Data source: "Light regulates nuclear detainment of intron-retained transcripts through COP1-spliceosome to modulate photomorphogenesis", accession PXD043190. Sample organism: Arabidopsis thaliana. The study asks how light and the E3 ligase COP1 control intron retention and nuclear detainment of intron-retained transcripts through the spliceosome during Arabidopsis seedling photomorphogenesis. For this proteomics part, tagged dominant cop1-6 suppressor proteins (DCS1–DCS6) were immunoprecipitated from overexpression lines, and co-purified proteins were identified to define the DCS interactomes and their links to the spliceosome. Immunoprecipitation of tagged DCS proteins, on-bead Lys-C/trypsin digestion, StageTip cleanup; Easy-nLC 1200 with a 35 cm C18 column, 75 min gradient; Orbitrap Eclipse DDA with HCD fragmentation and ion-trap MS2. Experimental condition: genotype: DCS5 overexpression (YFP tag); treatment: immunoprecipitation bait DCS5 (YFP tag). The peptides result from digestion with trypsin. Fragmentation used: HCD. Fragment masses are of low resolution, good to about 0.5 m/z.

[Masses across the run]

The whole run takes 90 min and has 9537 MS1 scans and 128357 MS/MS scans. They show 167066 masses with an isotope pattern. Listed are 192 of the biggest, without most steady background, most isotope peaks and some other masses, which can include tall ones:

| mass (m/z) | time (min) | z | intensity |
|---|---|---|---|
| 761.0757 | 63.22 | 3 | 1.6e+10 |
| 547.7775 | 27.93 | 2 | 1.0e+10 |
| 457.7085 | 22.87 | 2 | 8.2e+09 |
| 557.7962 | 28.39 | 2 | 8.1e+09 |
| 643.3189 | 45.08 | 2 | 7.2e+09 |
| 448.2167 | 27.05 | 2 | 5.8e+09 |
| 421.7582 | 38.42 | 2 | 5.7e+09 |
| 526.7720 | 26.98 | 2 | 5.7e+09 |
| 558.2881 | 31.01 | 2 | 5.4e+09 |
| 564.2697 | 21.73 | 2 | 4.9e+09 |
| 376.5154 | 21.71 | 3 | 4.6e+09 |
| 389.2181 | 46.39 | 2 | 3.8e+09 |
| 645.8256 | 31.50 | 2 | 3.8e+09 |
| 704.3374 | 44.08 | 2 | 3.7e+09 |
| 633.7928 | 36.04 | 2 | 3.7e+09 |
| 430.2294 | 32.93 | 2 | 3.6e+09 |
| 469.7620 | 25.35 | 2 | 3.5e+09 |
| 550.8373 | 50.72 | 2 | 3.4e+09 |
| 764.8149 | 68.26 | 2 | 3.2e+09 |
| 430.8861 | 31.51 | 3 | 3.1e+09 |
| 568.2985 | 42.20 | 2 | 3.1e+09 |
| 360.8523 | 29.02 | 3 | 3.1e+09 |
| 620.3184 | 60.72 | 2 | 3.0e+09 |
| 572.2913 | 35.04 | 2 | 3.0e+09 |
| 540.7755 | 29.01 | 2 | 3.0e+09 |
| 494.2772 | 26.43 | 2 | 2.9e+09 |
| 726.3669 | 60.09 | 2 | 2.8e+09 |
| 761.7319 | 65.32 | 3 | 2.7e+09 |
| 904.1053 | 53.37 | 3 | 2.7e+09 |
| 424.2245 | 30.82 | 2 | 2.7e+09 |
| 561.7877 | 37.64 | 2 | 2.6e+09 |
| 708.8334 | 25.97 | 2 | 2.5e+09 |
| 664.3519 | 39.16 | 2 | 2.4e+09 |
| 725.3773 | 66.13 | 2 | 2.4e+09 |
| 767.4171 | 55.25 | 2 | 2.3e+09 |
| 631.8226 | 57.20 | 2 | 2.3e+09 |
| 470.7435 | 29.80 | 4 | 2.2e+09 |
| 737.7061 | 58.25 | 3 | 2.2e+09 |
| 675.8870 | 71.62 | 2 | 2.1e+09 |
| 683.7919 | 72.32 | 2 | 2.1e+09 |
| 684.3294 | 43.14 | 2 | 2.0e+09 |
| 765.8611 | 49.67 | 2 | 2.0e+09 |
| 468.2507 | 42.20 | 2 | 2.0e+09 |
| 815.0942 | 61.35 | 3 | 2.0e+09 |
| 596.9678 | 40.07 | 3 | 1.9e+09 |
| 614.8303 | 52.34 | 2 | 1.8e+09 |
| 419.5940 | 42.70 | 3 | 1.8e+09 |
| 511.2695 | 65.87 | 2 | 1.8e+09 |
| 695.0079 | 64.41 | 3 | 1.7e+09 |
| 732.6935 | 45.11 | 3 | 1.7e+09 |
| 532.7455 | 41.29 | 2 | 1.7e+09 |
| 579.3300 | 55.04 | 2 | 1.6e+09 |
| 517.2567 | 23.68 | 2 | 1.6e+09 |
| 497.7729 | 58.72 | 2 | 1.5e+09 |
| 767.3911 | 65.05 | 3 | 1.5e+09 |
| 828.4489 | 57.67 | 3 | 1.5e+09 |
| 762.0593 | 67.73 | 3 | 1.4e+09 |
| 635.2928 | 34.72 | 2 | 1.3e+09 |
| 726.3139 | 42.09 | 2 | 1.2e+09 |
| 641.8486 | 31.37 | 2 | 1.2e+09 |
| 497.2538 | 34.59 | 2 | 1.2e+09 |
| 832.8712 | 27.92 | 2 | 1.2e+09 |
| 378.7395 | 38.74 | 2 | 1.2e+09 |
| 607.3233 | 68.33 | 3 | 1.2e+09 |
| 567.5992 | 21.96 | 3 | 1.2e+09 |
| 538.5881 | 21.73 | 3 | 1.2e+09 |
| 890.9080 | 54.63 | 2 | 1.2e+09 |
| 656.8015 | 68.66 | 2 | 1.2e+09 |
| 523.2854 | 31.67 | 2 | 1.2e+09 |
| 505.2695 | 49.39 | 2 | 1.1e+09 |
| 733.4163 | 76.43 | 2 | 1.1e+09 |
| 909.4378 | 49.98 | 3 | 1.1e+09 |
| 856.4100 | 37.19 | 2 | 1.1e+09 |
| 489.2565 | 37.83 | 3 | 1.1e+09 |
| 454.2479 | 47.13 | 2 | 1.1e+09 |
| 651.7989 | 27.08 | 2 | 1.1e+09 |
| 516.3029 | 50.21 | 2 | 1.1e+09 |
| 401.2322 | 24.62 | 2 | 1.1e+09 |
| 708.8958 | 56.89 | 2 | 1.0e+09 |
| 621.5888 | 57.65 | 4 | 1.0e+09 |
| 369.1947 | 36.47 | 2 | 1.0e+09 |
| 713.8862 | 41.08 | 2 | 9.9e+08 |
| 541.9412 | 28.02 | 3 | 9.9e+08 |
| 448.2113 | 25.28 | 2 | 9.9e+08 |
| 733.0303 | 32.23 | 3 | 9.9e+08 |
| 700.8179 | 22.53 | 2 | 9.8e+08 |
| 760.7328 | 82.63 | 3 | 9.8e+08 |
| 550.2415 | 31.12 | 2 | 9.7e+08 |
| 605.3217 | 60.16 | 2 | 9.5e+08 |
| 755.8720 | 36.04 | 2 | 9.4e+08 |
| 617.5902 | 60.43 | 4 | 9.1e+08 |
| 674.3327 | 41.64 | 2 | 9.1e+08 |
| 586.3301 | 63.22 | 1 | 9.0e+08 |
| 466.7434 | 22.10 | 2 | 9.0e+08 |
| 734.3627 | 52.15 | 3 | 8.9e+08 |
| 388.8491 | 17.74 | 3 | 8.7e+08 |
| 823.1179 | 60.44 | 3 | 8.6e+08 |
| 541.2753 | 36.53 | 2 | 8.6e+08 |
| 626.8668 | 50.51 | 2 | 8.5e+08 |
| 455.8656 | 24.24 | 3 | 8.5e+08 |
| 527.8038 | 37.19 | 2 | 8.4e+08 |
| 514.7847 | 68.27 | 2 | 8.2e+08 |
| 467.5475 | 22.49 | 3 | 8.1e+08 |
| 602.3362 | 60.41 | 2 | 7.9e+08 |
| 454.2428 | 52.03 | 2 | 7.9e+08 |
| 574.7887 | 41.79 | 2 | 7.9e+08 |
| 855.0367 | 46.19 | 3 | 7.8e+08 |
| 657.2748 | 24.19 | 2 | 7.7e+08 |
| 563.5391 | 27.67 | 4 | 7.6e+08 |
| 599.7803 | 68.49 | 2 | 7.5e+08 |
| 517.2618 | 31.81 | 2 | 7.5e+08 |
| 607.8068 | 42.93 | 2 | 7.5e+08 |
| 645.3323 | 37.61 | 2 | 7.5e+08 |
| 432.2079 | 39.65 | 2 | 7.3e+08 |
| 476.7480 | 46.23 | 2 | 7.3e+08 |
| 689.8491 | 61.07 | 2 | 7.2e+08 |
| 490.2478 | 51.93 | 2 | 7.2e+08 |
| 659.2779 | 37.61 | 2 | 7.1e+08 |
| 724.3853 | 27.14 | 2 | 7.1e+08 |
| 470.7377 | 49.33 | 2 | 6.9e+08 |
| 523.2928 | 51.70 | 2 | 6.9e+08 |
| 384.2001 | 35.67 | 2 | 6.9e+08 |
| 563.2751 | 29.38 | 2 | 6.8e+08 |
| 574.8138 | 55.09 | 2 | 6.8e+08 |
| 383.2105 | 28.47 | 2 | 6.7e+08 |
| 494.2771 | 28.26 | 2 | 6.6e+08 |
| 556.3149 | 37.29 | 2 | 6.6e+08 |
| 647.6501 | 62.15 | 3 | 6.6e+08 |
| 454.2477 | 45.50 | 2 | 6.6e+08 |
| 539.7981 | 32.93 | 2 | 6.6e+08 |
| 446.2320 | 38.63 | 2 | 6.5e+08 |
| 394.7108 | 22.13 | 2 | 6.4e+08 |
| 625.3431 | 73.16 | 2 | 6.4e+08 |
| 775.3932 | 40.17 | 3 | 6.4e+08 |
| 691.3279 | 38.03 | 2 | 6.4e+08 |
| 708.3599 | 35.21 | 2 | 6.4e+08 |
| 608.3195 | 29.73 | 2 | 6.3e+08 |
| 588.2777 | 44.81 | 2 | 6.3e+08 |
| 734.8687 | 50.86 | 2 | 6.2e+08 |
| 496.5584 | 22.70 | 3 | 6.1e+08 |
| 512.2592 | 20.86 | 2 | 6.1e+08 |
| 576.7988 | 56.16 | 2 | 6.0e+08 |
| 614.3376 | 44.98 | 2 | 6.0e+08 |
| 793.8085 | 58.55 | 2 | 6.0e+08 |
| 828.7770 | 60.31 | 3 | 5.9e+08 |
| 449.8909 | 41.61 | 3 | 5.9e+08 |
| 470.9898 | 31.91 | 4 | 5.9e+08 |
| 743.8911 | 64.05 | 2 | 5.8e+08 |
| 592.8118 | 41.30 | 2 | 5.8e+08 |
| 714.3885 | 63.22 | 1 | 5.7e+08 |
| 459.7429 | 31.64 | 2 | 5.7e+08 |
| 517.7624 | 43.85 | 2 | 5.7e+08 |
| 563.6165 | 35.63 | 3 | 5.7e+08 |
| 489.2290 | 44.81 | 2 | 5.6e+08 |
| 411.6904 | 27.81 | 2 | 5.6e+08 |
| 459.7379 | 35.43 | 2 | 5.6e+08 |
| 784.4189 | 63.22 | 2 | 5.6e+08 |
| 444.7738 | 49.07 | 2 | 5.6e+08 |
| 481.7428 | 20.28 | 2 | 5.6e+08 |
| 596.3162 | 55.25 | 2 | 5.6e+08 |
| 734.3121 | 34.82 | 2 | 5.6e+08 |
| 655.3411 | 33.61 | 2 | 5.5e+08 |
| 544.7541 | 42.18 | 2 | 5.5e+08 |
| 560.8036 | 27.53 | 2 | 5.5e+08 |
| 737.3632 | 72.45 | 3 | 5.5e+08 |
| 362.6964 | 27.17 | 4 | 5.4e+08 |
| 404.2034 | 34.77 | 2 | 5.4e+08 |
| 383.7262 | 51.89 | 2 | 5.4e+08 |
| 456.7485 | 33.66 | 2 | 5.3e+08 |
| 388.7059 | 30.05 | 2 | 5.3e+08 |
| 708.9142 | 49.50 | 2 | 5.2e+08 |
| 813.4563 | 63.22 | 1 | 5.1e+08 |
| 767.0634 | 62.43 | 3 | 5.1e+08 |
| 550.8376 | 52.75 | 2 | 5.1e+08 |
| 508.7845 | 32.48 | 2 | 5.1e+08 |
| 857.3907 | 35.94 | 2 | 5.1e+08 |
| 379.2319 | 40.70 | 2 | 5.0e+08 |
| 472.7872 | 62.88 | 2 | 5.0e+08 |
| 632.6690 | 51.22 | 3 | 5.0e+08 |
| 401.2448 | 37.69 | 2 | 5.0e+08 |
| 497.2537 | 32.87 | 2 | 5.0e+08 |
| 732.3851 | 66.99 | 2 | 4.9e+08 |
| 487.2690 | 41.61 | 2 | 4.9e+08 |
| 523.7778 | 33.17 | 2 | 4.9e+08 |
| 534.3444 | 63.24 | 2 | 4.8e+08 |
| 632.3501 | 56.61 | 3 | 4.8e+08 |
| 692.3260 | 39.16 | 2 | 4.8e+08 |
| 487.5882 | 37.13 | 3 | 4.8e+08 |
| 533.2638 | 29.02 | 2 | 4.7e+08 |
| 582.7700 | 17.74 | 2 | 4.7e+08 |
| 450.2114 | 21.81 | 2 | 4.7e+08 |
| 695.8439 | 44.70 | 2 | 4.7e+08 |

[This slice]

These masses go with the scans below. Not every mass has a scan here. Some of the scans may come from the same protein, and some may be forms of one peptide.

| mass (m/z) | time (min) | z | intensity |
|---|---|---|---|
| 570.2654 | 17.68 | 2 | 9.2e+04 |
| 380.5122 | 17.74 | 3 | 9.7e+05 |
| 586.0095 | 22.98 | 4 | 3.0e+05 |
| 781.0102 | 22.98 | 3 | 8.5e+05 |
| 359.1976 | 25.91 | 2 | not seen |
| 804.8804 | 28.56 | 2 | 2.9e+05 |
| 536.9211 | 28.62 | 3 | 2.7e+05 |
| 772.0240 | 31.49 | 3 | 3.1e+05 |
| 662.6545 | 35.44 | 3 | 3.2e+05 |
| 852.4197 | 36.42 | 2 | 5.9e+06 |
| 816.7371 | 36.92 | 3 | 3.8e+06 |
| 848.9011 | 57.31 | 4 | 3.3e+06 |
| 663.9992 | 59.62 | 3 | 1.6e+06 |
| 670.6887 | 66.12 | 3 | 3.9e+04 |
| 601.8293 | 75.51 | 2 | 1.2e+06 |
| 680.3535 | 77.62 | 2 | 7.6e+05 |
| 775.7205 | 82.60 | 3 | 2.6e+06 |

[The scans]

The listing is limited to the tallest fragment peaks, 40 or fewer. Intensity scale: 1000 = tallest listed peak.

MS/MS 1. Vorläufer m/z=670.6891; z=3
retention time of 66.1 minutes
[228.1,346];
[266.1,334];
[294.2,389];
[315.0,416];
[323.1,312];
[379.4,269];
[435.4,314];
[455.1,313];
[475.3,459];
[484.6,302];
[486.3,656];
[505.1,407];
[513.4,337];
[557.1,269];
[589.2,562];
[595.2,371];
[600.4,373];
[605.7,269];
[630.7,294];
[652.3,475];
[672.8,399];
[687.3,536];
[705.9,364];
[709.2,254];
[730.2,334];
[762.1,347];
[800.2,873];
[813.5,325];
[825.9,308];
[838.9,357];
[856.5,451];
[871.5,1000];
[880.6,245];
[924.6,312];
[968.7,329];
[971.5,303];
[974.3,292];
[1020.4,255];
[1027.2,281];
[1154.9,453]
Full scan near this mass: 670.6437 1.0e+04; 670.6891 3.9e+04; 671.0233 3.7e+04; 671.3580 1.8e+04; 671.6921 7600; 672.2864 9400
Proposed sequence: KDLAELWEGPALSNPIEK
Certainty: confident, 99%
Also possible: nothing close
Protein: Signal peptide peptidase-like 1 (SPPL1, Q93Z32)
Matched peaks:
[228.1,346] [?];
[266.1,334] [?];
[294.2,389] [?];
[315.0,416] [?];
[323.1,312] [?];
[379.4,269] [?];
[435.4,314] [?];
[455.1,313] [?];
[475.3,459] [?];
[484.6,302] [?];
[486.3,656] [y4];
[505.1,407] [?];
[513.4,337] [y10 2+];
[557.1,269] [b5];
[589.2,562] [?];
[595.2,371] [?];
[600.4,373] [y5];
[605.7,269] [b11 2+];
[630.7,294] [?];
[652.3,475] [?];
[672.8,399] [?];
[687.3,536] [y6];
[705.9,364] [b13 2+];
[709.2,254] [?];
[730.2,334] [?];
[762.1,347] [?];
[800.2,873] [?];
[813.5,325] [?];
[825.9,308] [?];
[838.9,357] [?];
[856.5,451] [b7];
[871.5,1000] [y8];
[880.6,245] [?];
[924.6,312] [?];
[968.7,329] [y9];
[971.5,303] [?];
[974.3,292] [?];
[1020.4,255] [?];
[1027.2,281] [?];
[1154.9,453] [?]

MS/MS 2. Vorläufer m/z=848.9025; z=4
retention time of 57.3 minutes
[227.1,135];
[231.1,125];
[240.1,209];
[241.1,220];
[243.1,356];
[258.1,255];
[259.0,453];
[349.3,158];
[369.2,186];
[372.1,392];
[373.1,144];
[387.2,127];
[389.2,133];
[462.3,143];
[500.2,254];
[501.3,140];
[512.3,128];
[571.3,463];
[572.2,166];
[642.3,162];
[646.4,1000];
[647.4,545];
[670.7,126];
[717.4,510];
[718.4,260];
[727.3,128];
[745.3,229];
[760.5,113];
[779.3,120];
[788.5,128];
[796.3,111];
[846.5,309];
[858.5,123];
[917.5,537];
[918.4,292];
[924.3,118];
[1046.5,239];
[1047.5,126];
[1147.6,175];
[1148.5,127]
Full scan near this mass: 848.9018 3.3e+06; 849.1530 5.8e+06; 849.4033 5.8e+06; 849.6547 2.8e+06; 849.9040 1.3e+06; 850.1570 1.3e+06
Proposed sequence: (ac)-AEEQAATAMETSAVEKQPETTTEAEAPSLTTK
Certainty: probable, 90%
Also possible: nothing close
Protein: AT3G11930 protein (At3g11930, B9DG73)
Matched peaks:
[227.1,135] [?];
[231.1,125] [?];
[240.1,209] [?];
[241.1,220] [?];
[243.1,356] [b2];
[258.1,255] [?];
[259.0,453] [?];
[349.3,158] [y3];
[369.2,186] [?];
[372.1,392] [b3];
[373.1,144] [?];
[387.2,127] [?];
[389.2,133] [?];
[462.3,143] [y4];
[500.2,254] [b4];
[501.3,140] [?];
[512.3,128] [?];
[571.3,463] [b5];
[572.2,166] [b5 13C];
[642.3,162] [b6];
[646.4,1000] [y6];
[647.4,545] [y6 13C];
[670.7,126] [?];
[717.4,510] [y7];
[718.4,260] [y7 13C];
[727.3,128] [?];
[745.3,229] [?];
[760.5,113] [?];
[779.3,120] [?];
[788.5,128] [y15 2+];
[796.3,111] [b8-H2O];
[846.5,309] [y8];
[858.5,123] [?];
[917.5,537] [y9];
[918.4,292] [y9 13C];
[924.3,118] [?];
[1046.5,239] [y10];
[1047.5,126] [y10 13C];
[1147.6,175] [y11];
[1148.5,127] [y11 13C]

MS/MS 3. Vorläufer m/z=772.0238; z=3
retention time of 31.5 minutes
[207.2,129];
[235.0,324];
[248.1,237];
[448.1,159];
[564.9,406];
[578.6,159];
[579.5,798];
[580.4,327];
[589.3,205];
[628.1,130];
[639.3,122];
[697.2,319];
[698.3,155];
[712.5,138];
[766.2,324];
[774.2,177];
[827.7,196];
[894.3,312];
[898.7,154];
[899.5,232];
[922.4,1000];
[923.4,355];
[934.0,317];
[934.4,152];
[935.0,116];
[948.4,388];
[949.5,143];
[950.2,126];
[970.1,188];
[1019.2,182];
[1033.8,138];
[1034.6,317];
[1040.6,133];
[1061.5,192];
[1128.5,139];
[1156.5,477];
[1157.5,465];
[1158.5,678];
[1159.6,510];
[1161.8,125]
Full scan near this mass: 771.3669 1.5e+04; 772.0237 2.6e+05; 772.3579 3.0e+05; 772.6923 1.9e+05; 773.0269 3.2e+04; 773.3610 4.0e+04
Proposed sequence: AYEADRSEPHPIGDDAAAAETK
Certainty: confident, 99%
Also possible: nothing close
Protein: Glucose-6-phosphate/phosphate translocator 1, chloroplastic (GPT1, Q9M5A9)
Matched peaks:
[207.2,129] [a2];
[235.0,324] [b2];
[248.1,237] [y2];
[448.1,159] [y4];
[564.9,406] [?];
[578.6,159] [b10 2+];
[579.5,798] [?];
[580.4,327] [?];
[589.3,205] [y17 3+];
[628.1,130] [?];
[639.3,122] [y13-H2O 2+];
[697.2,319] [y14 2+];
[698.3,155] [?];
[712.5,138] [b13 2+];
[766.2,324] [prec-H2O 3+];
[774.2,177] [?];
[827.7,196] [b15 2+];
[894.3,312] [?];
[898.7,154] [b17 2+];
[899.5,232] [?];
[922.4,1000] [b8];
[923.4,355] [b8 13C];
[934.0,317] [b18 2+];
[934.4,152] [?];
[935.0,116] [?];
[948.4,388] [y10];
[949.5,143] [y10 13C];
[950.2,126] [?];
[970.1,188] [?];
[1019.2,182] [b9];
[1033.8,138] [b20 2+];
[1034.6,317] [?];
[1040.6,133] [y20 2+];
[1061.5,192] [y11];
[1128.5,139] [a10];
[1156.5,477] [b10];
[1157.5,465] [?];
[1158.5,678] [y12];
[1159.6,510] [y12 13C];
[1161.8,125] [?]

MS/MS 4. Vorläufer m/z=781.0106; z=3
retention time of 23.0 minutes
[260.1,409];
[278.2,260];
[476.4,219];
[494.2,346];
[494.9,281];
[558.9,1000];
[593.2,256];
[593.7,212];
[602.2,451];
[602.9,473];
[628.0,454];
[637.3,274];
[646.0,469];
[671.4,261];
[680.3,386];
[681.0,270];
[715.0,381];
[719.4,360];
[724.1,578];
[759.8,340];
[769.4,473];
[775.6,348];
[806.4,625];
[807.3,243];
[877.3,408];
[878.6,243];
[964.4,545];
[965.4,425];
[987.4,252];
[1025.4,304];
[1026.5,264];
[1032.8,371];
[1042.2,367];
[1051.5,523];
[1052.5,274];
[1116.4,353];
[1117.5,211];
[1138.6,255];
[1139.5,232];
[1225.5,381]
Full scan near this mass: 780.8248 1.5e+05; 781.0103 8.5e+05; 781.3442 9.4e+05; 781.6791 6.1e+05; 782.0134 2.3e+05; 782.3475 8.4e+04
Proposed sequence: YNEHRDTAESSSSASNETDLK
Certainty: confident, 99%
Also possible: nothing close
Protein: Oxysterol-binding protein-related protein 3C (ORP3C, Q93Y40)
Matched peaks:
[260.1,409] [y2];
[278.2,260] [b2];
[476.4,219] [y4];
[494.2,346] [b8 2+];
[494.9,281] [?];
[558.9,1000] [b9 2+];
[593.2,256] [b10-H2O 2+];
[593.7,212] [?];
[602.2,451] [b10 2+];
[602.9,473] [?];
[628.0,454] [?];
[637.3,274] [?];
[646.0,469] [b11 2+];
[671.4,261] [?];
[680.3,386] [b12-H2O 2+];
[681.0,270] [?];
[715.0,381] [?];
[719.4,360] [y6];
[724.1,578] [?];
[759.8,340] [?];
[769.4,473] [?];
[775.6,348] [?];
[806.4,625] [y7];
[807.3,243] [y7 13C];
[877.3,408] [y8];
[878.6,243] [?];
[964.4,545] [y9];
[965.4,425] [y9 13C];
[987.4,252] [b8];
[1025.4,304] [?];
[1026.5,264] [?];
[1032.8,371] [?];
[1042.2,367] [?];
[1051.5,523] [y10];
[1052.5,274] [y10 13C];
[1116.4,353] [b9];
[1117.5,211] [b9 13C];
[1138.6,255] [y11];
[1139.5,232] [y11 13C];
[1225.5,381] [y12]

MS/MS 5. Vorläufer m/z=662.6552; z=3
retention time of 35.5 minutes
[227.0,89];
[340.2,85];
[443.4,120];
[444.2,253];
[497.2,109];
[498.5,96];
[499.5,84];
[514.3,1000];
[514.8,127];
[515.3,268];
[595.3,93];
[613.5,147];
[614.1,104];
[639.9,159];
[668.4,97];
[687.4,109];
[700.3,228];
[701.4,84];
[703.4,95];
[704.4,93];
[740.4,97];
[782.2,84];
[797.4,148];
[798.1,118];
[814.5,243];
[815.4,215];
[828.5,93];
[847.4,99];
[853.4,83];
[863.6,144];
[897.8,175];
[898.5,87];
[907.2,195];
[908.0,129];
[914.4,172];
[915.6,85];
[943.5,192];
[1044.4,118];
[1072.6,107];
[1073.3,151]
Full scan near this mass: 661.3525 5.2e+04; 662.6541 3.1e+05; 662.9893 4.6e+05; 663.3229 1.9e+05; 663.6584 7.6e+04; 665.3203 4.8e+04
Proposed sequence: SSSNGRDPLEENSVPNGVK
Certainty: probable, 90%
Also possible: nothing close
Protein: Protein LUTEIN DEFICIENT 5, chloroplastic (CYP97A3, Q93VK5)
Matched peaks:
[227.0,89] [?];
[340.2,85] [?];
[443.4,120] [?];
[444.2,253] [?];
[497.2,109] [?];
[498.5,96] [?];
[499.5,84] [?];
[514.3,1000] [y5];
[514.8,127] [?];
[515.3,268] [?];
[595.3,93] [?];
[613.5,147] [y6];
[614.1,104] [?];
[639.9,159] [?];
[668.4,97] [?];
[687.4,109] [b13 2+ or b7-NH3];
[700.3,228] [y7];
[701.4,84] [y7 13C];
[703.4,95] [?];
[704.4,93] [?];
[740.4,97] [?];
[782.2,84] [?];
[797.4,148] [?];
[798.1,118] [?];
[814.5,243] [y8];
[815.4,215] [?];
[828.5,93] [?];
[847.4,99] [?];
[853.4,83] [?];
[863.6,144] [?];
[897.8,175] [?];
[898.5,87] [?];
[907.2,195] [?];
[908.0,129] [?];
[914.4,172] [b9];
[915.6,85] [b9 13C];
[943.5,192] [y9];
[1044.4,118] [?];
[1072.6,107] [y10];
[1073.3,151] [?]

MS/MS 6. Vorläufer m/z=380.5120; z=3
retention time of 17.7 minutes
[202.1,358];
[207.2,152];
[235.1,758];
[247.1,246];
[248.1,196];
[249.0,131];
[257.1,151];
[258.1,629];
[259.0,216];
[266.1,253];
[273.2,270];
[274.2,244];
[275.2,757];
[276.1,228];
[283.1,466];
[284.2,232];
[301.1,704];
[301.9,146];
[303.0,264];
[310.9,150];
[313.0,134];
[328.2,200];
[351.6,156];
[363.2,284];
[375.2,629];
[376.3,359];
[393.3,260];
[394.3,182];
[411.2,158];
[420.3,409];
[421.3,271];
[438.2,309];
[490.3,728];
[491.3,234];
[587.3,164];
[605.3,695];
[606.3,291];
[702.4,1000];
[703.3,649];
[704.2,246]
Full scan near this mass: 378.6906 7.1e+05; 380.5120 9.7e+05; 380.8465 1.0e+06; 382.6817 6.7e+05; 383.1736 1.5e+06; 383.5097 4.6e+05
Proposed sequence: YHHPDDTVR
Certainty: confident, 99%
Also possible: nothing close
Protein: Transportin MOS14 (MOS14, Q8GUL2)
Matched peaks:
[202.1,358] [?];
[207.2,152] [?];
[235.1,758] [?];
[247.1,246] [?];
[248.1,196] [?];
[249.0,131] [?];
[257.1,151] [?];
[258.1,629] [?];
[259.0,216] [?];
[266.1,253] [?];
[273.2,270] [a2];
[274.2,244] [y2];
[275.2,757] [?];
[276.1,228] [?];
[283.1,466] [?];
[284.2,232] [?];
[301.1,704] [b2];
[301.9,146] [?];
[303.0,264] [y5 2+];
[310.9,150] [?];
[313.0,134] [?];
[328.2,200] [?];
[351.6,156] [y6 2+];
[363.2,284] [?];
[375.2,629] [y3];
[376.3,359] [?];
[393.3,260] [?];
[394.3,182] [?];
[411.2,158] [?];
[420.3,409] [y7 2+];
[421.3,271] [?];
[438.2,309] [b3];
[490.3,728] [y4];
[491.3,234] [y4 13C];
[587.3,164] [y5-H2O];
[605.3,695] [y5];
[606.3,291] [y5 13C];
[702.4,1000] [y6];
[703.3,649] [?];
[704.2,246] [?]

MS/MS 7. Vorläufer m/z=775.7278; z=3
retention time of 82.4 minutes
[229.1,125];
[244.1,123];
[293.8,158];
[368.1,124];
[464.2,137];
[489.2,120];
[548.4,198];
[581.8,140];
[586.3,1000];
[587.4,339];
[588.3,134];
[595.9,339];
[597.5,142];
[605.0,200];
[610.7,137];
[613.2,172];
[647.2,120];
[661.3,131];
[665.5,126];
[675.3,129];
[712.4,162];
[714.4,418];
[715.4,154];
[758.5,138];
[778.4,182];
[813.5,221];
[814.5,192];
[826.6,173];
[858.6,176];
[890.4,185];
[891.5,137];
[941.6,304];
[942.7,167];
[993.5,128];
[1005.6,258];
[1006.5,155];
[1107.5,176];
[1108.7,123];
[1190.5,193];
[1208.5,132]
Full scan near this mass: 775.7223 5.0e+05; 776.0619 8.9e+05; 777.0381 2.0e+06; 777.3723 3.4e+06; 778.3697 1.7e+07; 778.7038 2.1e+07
Proposed sequence: unassigned

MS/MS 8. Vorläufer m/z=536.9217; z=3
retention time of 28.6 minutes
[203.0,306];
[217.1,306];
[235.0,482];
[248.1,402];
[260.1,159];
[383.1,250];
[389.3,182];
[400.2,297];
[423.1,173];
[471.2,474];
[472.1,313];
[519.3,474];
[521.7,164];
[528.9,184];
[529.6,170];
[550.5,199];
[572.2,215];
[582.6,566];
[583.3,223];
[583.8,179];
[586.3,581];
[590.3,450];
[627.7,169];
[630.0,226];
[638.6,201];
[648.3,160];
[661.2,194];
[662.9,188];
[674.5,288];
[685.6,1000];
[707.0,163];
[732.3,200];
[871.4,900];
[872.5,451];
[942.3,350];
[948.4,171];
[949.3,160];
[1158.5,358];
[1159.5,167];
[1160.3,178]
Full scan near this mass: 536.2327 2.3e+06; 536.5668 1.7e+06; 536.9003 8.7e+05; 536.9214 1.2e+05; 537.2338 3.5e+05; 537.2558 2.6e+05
Compared with scan 3, this peptide measures about 705.31 Da lighter. The peaks in common include scan 3's y2 and y12. Shifted by that mass: that scan's b8 to 217.1 (b2 here).
Proposed sequence: SEPHPIGDDAAAAETK
Certainty: confident, 99%
Also possible: nothing close
Protein: Glucose-6-phosphate/phosphate translocator 1, chloroplastic (GPT1, Q9M5A9)
Matched peaks:
[203.0,306] [?];
[217.1,306] [b2];
[235.0,482] [?];
[248.1,402] [y2];
[260.1,159] [y5 2+];
[383.1,250] [?];
[389.3,182] [?];
[400.2,297] [?];
[423.1,173] [?];
[471.2,474] [?];
[472.1,313] [?];
[519.3,474] [y5];
[521.7,164] [?];
[528.9,184] [?];
[529.6,170] [?];
[550.5,199] [?];
[572.2,215] [y6-H2O or b12-H2O 2+];
[582.6,566] [?];
[583.3,223] [?];
[583.8,179] [?];
[586.3,581] [?];
[590.3,450] [y6];
[627.7,169] [?];
[630.0,226] [?];
[638.6,201] [?];
[648.3,160] [y13 2+];
[661.2,194] [y7 or b6];
[662.9,188] [?];
[674.5,288] [?];
[685.6,1000] [?];
[707.0,163] [?];
[732.3,200] [?];
[871.4,900] [?];
[872.5,451] [?];
[942.3,350] [?];
[948.4,171] [y10 or b9];
[949.3,160] [?];
[1158.5,358] [y12];
[1159.5,167] [y12 13C];
[1160.3,178] [?]

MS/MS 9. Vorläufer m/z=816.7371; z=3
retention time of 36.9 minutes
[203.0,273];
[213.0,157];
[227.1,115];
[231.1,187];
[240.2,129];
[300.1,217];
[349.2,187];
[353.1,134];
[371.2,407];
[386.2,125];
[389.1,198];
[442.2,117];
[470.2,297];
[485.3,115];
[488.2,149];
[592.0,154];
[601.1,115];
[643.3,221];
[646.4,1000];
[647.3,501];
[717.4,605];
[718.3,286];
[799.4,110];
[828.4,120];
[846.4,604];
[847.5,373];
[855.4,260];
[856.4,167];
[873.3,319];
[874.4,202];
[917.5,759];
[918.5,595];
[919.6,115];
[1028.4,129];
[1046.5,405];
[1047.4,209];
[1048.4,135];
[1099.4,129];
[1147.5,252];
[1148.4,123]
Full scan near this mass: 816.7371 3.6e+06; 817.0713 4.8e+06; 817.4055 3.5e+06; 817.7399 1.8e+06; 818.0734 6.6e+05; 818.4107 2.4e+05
Relative to scan 2, the neutral mass is about 944.39 Da lighter. The peaks in common include that scan's y3, y6, y7, y8, y9, y10 and y11.
Proposed sequence: ETSAVEKQPETTTEAEAPSLTTK
Certainty: confident, 99%
Also possible: nothing close
Protein: AT3G11930 protein (At3g11930, B9DG73)
Matched peaks:
[203.0,273] [a2];
[213.0,157] [b2-H2O];
[227.1,115] [?];
[231.1,187] [b2];
[240.2,129] [?];
[300.1,217] [b3-H2O];
[349.2,187] [y3];
[353.1,134] [?];
[371.2,407] [b4-H2O];
[386.2,125] [?];
[389.1,198] [b4];
[442.2,117] [?];
[470.2,297] [b5-H2O];
[485.3,115] [?];
[488.2,149] [b5];
[592.0,154] [b11-H2O 2+];
[601.1,115] [b11 2+];
[643.3,221] [?];
[646.4,1000] [y6];
[647.3,501] [y6 13C];
[717.4,605] [y7];
[718.3,286] [y7 13C];
[799.4,110] [?];
[828.4,120] [y8-H2O];
[846.4,604] [y8];
[847.5,373] [y8 13C];
[855.4,260] [b8-H2O];
[856.4,167] [?];
[873.3,319] [b8];
[874.4,202] [b8 13C];
[917.5,759] [y9];
[918.5,595] [?];
[919.6,115] [?];
[1028.4,129] [y10-H2O];
[1046.5,405] [y10];
[1047.4,209] [y10 13C];
[1048.4,135] [?];
[1099.4,129] [b10];
[1147.5,252] [y11];
[1148.4,123] [y11 13C]

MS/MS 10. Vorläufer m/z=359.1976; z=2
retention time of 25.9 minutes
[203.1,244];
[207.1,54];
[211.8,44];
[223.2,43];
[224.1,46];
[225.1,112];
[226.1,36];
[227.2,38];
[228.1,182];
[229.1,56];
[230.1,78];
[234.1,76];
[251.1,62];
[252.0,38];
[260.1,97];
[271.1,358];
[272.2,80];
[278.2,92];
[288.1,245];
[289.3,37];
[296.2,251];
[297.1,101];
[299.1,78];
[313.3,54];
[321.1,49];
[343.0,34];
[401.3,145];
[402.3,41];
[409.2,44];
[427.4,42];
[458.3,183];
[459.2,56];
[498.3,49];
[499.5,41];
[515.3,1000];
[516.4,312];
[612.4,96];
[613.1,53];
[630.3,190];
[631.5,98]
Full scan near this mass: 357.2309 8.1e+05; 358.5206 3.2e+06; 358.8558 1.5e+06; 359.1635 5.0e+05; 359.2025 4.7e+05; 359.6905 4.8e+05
Proposed sequence: SDGGIIR
Certainty: confident, 99%
Also possible: nothing close
Protein: Probable plastid-lipid-associated protein 10, chloroplastic (PAP10, Q8W4F1)
Matched peaks:
[203.1,244] [b2];
[207.1,54] [?];
[211.8,44] [?];
[223.2,43] [?];
[224.1,46] [?];
[225.1,112] [?];
[226.1,36] [?];
[227.2,38] [?];
[228.1,182] [?];
[229.1,56] [?];
[230.1,78] [?];
[234.1,76] [?];
[251.1,62] [?];
[252.0,38] [?];
[260.1,97] [b3];
[271.1,358] [y2-NH3];
[272.2,80] [?];
[278.2,92] [?];
[288.1,245] [y2];
[289.3,37] [?];
[296.2,251] [?];
[297.1,101] [?];
[299.1,78] [b4-H2O];
[313.3,54] [?];
[321.1,49] [?];
[343.0,34] [?];
[401.3,145] [y3];
[402.3,41] [?];
[409.2,44] [?];
[427.4,42] [?];
[458.3,183] [y4];
[459.2,56] [y4 13C];
[498.3,49] [y5-NH3];
[499.5,41] [?];
[515.3,1000] [y5];
[516.4,312] [y5 13C];
[612.4,96] [y6-H2O];
[613.1,53] [?];
[630.3,190] [y6];
[631.5,98] [y6 13C]

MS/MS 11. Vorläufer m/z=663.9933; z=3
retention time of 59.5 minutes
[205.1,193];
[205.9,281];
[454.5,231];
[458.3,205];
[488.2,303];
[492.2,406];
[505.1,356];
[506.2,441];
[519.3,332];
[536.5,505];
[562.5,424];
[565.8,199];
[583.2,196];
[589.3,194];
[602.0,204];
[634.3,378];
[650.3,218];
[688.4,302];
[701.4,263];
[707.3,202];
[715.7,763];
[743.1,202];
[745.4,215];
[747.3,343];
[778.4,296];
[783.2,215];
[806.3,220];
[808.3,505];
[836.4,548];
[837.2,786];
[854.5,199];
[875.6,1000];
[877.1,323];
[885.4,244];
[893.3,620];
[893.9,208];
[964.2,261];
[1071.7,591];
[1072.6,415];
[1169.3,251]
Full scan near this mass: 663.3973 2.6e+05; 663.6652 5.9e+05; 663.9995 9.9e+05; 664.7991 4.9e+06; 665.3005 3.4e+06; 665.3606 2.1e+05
Proposed sequence: GFNGGEEIDPVKLDGTWR
Certainty: confident, 99%
Also possible: nothing close
Protein: Probable plastid-lipid-associated protein 10, chloroplastic (PAP10, Q8W4F1)
Matched peaks:
[205.1,193] [b2];
[205.9,281] [?];
[454.5,231] [?];
[458.3,205] [?];
[488.2,303] [?];
[492.2,406] [?];
[505.1,356] [?];
[506.2,441] [?];
[519.3,332] [y4];
[536.5,505] [y9 2+];
[562.5,424] [?];
[565.8,199] [?];
[583.2,196] [?];
[589.3,194] [?];
[602.0,204] [?];
[634.3,378] [y5];
[650.3,218] [y11 2+];
[688.4,302] [?];
[701.4,263] [?];
[707.3,202] [?];
[715.7,763] [?];
[743.1,202] [?];
[745.4,215] [?];
[747.3,343] [y6];
[778.4,296] [?];
[783.2,215] [?];
[806.3,220] [?];
[808.3,505] [y14 2+];
[836.4,548] [y15 2+];
[837.2,786] [?];
[854.5,199] [?];
[875.6,1000] [y7];
[877.1,323] [?];
[885.4,244] [?];
[893.3,620] [y16 2+];
[893.9,208] [?];
[964.2,261] [?];
[1071.7,591] [y9];
[1072.6,415] [y9 13C];
[1169.3,251] [?]

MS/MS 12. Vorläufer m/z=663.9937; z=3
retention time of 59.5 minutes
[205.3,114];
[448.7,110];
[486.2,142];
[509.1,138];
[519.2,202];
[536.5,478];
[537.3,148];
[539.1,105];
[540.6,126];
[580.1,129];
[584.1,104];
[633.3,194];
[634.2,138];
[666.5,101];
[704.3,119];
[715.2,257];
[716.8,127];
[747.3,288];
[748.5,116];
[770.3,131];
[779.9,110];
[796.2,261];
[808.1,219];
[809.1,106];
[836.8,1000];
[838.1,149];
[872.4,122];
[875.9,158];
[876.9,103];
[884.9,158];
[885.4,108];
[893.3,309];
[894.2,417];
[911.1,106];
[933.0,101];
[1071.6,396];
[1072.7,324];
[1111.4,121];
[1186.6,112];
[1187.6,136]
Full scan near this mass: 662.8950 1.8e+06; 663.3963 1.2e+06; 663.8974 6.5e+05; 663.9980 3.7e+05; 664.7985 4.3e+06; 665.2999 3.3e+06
The same precursor as scan 11 and at about the same time. Recurring here: that scan's y4, y5, y6, y9, y9 2+, y14 2+, y15 2+ and y16 2+.
Proposed sequence: GFNGGEEIDPVKLDGTWR
Certainty: confident, 99%
Also possible: nothing close
Protein: Probable plastid-lipid-associated protein 10, chloroplastic (PAP10, Q8W4F1)
Matched peaks:
[205.3,114] [?];
[448.7,110] [?];
[486.2,142] [?];
[509.1,138] [b10 2+];
[519.2,202] [y4];
[536.5,478] [y9 2+];
[537.3,148] [?];
[539.1,105] [y14 3+];
[540.6,126] [?];
[580.1,129] [?];
[584.1,104] [?];
[633.3,194] [?];
[634.2,138] [y5];
[666.5,101] [?];
[704.3,119] [?];
[715.2,257] [y12 2+];
[716.8,127] [?];
[747.3,288] [y6];
[748.5,116] [y6 13C];
[770.3,131] [?];
[779.9,110] [y13 2+];
[796.2,261] [?];
[808.1,219] [y14 2+];
[809.1,106] [?];
[836.8,1000] [y15 2+];
[838.1,149] [?];
[872.4,122] [?];
[875.9,158] [?];
[876.9,103] [?];
[884.9,158] [?];
[885.4,108] [?];
[893.3,309] [y16 2+];
[894.2,417] [?];
[911.1,106] [?];
[933.0,101] [?];
[1071.6,396] [y9];
[1072.7,324] [y9 13C];
[1111.4,121] [?];
[1186.6,112] [y10];
[1187.6,136] [?]

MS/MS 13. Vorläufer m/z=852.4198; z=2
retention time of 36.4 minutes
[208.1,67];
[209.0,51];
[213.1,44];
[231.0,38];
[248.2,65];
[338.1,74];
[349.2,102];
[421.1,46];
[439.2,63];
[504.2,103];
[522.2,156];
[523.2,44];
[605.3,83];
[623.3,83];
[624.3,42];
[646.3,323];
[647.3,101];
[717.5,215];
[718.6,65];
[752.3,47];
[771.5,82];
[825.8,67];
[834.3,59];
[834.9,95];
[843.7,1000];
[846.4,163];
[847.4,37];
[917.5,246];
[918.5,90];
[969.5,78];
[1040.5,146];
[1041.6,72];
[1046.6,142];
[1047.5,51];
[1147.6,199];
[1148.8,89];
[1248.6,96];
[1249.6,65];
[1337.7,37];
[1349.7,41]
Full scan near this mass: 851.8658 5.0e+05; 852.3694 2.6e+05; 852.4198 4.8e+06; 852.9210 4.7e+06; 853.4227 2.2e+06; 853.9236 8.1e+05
Relative to scan 9, this peptide measures about 744.36 Da lighter. The peaks in common include that scan's y3, y6, y7, y8, y9, y10 and y11.
Proposed sequence: QPETTTEAEAPSLTTK
Certainty: confident, 99%
Also possible: nothing close
Protein: AT3G11930 protein (At3g11930, B9DG73)
Matched peaks:
[208.1,67] [b2-H2O];
[209.0,51] [?];
[213.1,44] [?];
[231.0,38] [?];
[248.2,65] [y2];
[338.1,74] [b3-NH3];
[349.2,102] [y3];
[421.1,46] [?];
[439.2,63] [b4-NH3];
[504.2,103] [?];
[522.2,156] [?];
[523.2,44] [?];
[605.3,83] [?];
[623.3,83] [?];
[624.3,42] [?];
[646.3,323] [y6];
[647.3,101] [y6 13C];
[717.5,215] [y7];
[718.6,65] [y7 13C];
[752.3,47] [?];
[771.5,82] [?];
[825.8,67] [?];
[834.3,59] [?];
[834.9,95] [?];
[843.7,1000] [prec-H2O 2+];
[846.4,163] [y8];
[847.4,37] [y8 13C];
[917.5,246] [y9];
[918.5,90] [y9 13C];
[969.5,78] [b9-H2O];
[1040.5,146] [b10-H2O];
[1041.6,72] [b10-H2O 13C];
[1046.6,142] [y10];
[1047.5,51] [y10 13C];
[1147.6,199] [y11];
[1148.8,89] [?];
[1248.6,96] [y12];
[1249.6,65] [y12 13C];
[1337.7,37] [b13-H2O];
[1349.7,41] [y13]

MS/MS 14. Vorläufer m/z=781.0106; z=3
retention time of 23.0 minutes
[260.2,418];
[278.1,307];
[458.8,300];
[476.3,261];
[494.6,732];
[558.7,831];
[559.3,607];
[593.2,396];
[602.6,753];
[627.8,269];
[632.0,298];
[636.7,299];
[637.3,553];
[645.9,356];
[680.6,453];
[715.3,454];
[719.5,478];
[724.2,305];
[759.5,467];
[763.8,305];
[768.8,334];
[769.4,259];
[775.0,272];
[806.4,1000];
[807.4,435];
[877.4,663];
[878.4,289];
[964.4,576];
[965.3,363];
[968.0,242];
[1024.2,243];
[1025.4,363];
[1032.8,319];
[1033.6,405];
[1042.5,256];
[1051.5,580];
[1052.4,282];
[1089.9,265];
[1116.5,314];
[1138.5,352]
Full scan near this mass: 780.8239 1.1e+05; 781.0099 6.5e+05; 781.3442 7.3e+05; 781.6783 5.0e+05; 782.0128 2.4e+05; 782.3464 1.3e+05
The same precursor as scan 4 and at about the same time. Shared peaks include that scan's y2, y4, y6, y7, y8, y9, y10 and y11.
Proposed sequence: YNEHRDTAESSSSASNETDLK
Certainty: confident, 99%
Also possible: nothing close
Protein: Oxysterol-binding protein-related protein 3C (ORP3C, Q93Y40)
Matched peaks:
[260.2,418] [y2];
[278.1,307] [b2];
[458.8,300] [b7 2+];
[476.3,261] [y4];
[494.6,732] [?];
[558.7,831] [b9 2+];
[559.3,607] [?];
[593.2,396] [?];
[602.6,753] [b10 2+];
[627.8,269] [?];
[632.0,298] [?];
[636.7,299] [b11-H2O 2+];
[637.3,553] [?];
[645.9,356] [b11 2+ or y18 3+];
[680.6,453] [?];
[715.3,454] [?];
[719.5,478] [y6];
[724.2,305] [?];
[759.5,467] [?];
[763.8,305] [y15 2+];
[768.8,334] [b14 2+];
[769.4,259] [?];
[775.0,272] [prec-H2O 3+];
[806.4,1000] [y7];
[807.4,435] [y7 13C];
[877.4,663] [y8];
[878.4,289] [y8 13C];
[964.4,576] [y9];
[965.3,363] [y9 13C];
[968.0,242] [y18 2+];
[1024.2,243] [?];
[1025.4,363] [?];
[1032.8,319] [?];
[1033.6,405] [?];
[1042.5,256] [?];
[1051.5,580] [y10];
[1052.4,282] [y10 13C];
[1089.9,265] [y20 2+];
[1116.5,314] [b9];
[1138.5,352] [y11]

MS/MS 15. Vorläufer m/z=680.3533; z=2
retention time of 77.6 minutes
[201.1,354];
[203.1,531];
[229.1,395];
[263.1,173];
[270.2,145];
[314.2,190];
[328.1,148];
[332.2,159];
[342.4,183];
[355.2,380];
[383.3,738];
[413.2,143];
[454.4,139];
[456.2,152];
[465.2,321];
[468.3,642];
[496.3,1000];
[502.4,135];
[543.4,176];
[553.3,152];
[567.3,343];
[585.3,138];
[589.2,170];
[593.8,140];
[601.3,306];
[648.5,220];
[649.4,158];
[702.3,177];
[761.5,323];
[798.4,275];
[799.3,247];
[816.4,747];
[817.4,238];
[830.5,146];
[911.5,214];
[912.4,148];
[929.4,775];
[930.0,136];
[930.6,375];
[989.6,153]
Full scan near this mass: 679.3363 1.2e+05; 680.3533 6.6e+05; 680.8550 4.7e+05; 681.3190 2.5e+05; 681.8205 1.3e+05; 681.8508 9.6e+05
Proposed sequence: VSAEDSLNLVEAL
Certainty: confident, 99%
Also possible: nothing close
Protein: Transportin MOS14 (MOS14, Q8GUL2)
Matched peaks:
[201.1,354] [?];
[203.1,531] [y2];
[229.1,395] [?];
[263.1,173] [?];
[270.2,145] [?];
[314.2,190] [y3-H2O];
[328.1,148] [?];
[332.2,159] [y3];
[342.4,183] [?];
[355.2,380] [?];
[383.3,738] [?];
[413.2,143] [y4-H2O];
[454.4,139] [?];
[456.2,152] [?];
[465.2,321] [?];
[468.3,642] [?];
[496.3,1000] [?];
[502.4,135] [?];
[543.4,176] [?];
[553.3,152] [?];
[567.3,343] [?];
[585.3,138] [?];
[589.2,170] [b6];
[593.8,140] [?];
[601.3,306] [?];
[648.5,220] [?];
[649.4,158] [?];
[702.3,177] [b7];
[761.5,323] [?];
[798.4,275] [b8-H2O];
[799.3,247] [?];
[816.4,747] [b8];
[817.4,238] [b8 13C];
[830.5,146] [?];
[911.5,214] [b9-H2O];
[912.4,148] [?];
[929.4,775] [b9];
[930.0,136] [?];
[930.6,375] [?];
[989.6,153] [?]

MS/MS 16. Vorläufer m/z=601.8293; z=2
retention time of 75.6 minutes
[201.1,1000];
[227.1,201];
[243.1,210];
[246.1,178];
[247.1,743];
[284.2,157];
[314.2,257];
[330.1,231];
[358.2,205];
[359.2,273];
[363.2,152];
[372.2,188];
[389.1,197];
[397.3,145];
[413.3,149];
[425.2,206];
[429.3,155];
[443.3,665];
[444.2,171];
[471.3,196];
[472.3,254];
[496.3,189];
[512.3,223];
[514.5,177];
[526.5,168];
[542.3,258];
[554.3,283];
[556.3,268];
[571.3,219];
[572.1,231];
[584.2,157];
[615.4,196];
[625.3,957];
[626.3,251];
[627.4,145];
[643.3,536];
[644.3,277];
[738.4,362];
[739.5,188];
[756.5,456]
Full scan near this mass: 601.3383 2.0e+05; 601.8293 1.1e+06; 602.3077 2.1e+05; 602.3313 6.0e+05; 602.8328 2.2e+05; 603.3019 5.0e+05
Proposed sequence: SIIEEALVTVE
Certainty: confident, 99%
Also possible: nothing close
Protein: Probable plastid-lipid-associated protein 10, chloroplastic (PAP10, Q8W4F1)
Matched peaks:
[201.1,1000] [b2];
[227.1,201] [?];
[243.1,210] [?];
[246.1,178] [?];
[247.1,743] [y2];
[284.2,157] [?];
[314.2,257] [b3];
[330.1,231] [?];
[358.2,205] [?];
[359.2,273] [?];
[363.2,152] [?];
[372.2,188] [?];
[389.1,197] [?];
[397.3,145] [?];
[413.3,149] [?];
[425.2,206] [b4-H2O];
[429.3,155] [?];
[443.3,665] [b4];
[444.2,171] [b4 13C];
[471.3,196] [?];
[472.3,254] [?];
[496.3,189] [?];
[512.3,223] [?];
[514.5,177] [?];
[526.5,168] [?];
[542.3,258] [y5-H2O];
[554.3,283] [b5-H2O];
[556.3,268] [?];
[571.3,219] [?];
[572.1,231] [?];
[584.2,157] [?];
[615.4,196] [a6];
[625.3,957] [b6-H2O];
[626.3,251] [b6-H2O 13C];
[627.4,145] [?];
[643.3,536] [b6];
[644.3,277] [b6 13C];
[738.4,362] [b7-H2O];
[739.5,188] [b7-H2O 13C];
[756.5,456] [b7]

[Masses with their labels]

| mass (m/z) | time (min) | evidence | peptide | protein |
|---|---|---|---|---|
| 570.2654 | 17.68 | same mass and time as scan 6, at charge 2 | YHHPDDTVR | MOS14 |
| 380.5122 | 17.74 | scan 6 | YHHPDDTVR | MOS14 |
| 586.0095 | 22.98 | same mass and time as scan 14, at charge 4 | YNEHRDTAESSSSASNETDLK | ORP3C |
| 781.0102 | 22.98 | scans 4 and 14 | YNEHRDTAESSSSASNETDLK | ORP3C |
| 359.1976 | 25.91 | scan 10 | SDGGIIR | PAP10 |
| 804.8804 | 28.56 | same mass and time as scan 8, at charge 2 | SEPHPIGDDAAAAETK | GPT1 |
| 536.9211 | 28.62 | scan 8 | SEPHPIGDDAAAAETK | GPT1 |
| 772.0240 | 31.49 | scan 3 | AYEADRSEPHPIGDDAAAAETK | GPT1 |
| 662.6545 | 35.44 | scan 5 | SSSNGRDPLEENSVPNGVK | CYP97A3 |
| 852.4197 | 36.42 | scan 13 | QPETTTEAEAPSLTTK | AT3G11930 protein (B9DG73) |
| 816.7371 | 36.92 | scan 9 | ETSAVEKQPETTTEAEAPSLTTK | AT3G11930 protein (B9DG73) |
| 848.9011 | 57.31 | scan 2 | (ac)-AEEQAATAMETSAVEKQPETTTEAEAPSLTTK | AT3G11930 protein (B9DG73) |
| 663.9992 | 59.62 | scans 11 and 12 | GFNGGEEIDPVKLDGTWR | PAP10 |
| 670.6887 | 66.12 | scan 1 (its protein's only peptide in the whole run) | KDLAELWEGPALSNPIEK | SPPL1 (rests on one peptide) |
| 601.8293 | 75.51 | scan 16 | SIIEEALVTVE | PAP10 |
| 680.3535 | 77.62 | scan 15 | VSAEDSLNLVEAL | MOS14 |
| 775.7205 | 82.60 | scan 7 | unknown | - |

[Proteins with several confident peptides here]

- Scans 2, 9 and 13: 3 peptides of AT3G11930 protein (At3g11930, B9DG73). These scans cover residues 2-33 of its 226 residues.
- Scans 3 and 8: 2 peptides of Glucose-6-phosphate/phosphate translocator 1, chloroplastic (GPT1, Q9M5A9). These scans cover residues 67-88 of its 388 residues.
- Scans 6 and 15: 2 peptides of Transportin MOS14 (MOS14, Q8GUL2). These scans cover residues 15-23 and 575-587 of its 958 residues.
- Scans 10, 11, 12 and 16: 3 peptides of Probable plastid-lipid-associated protein 10, chloroplastic (PAP10, Q8W4F1). These scans cover residues 86-114 and 151-157 of its 284 residues.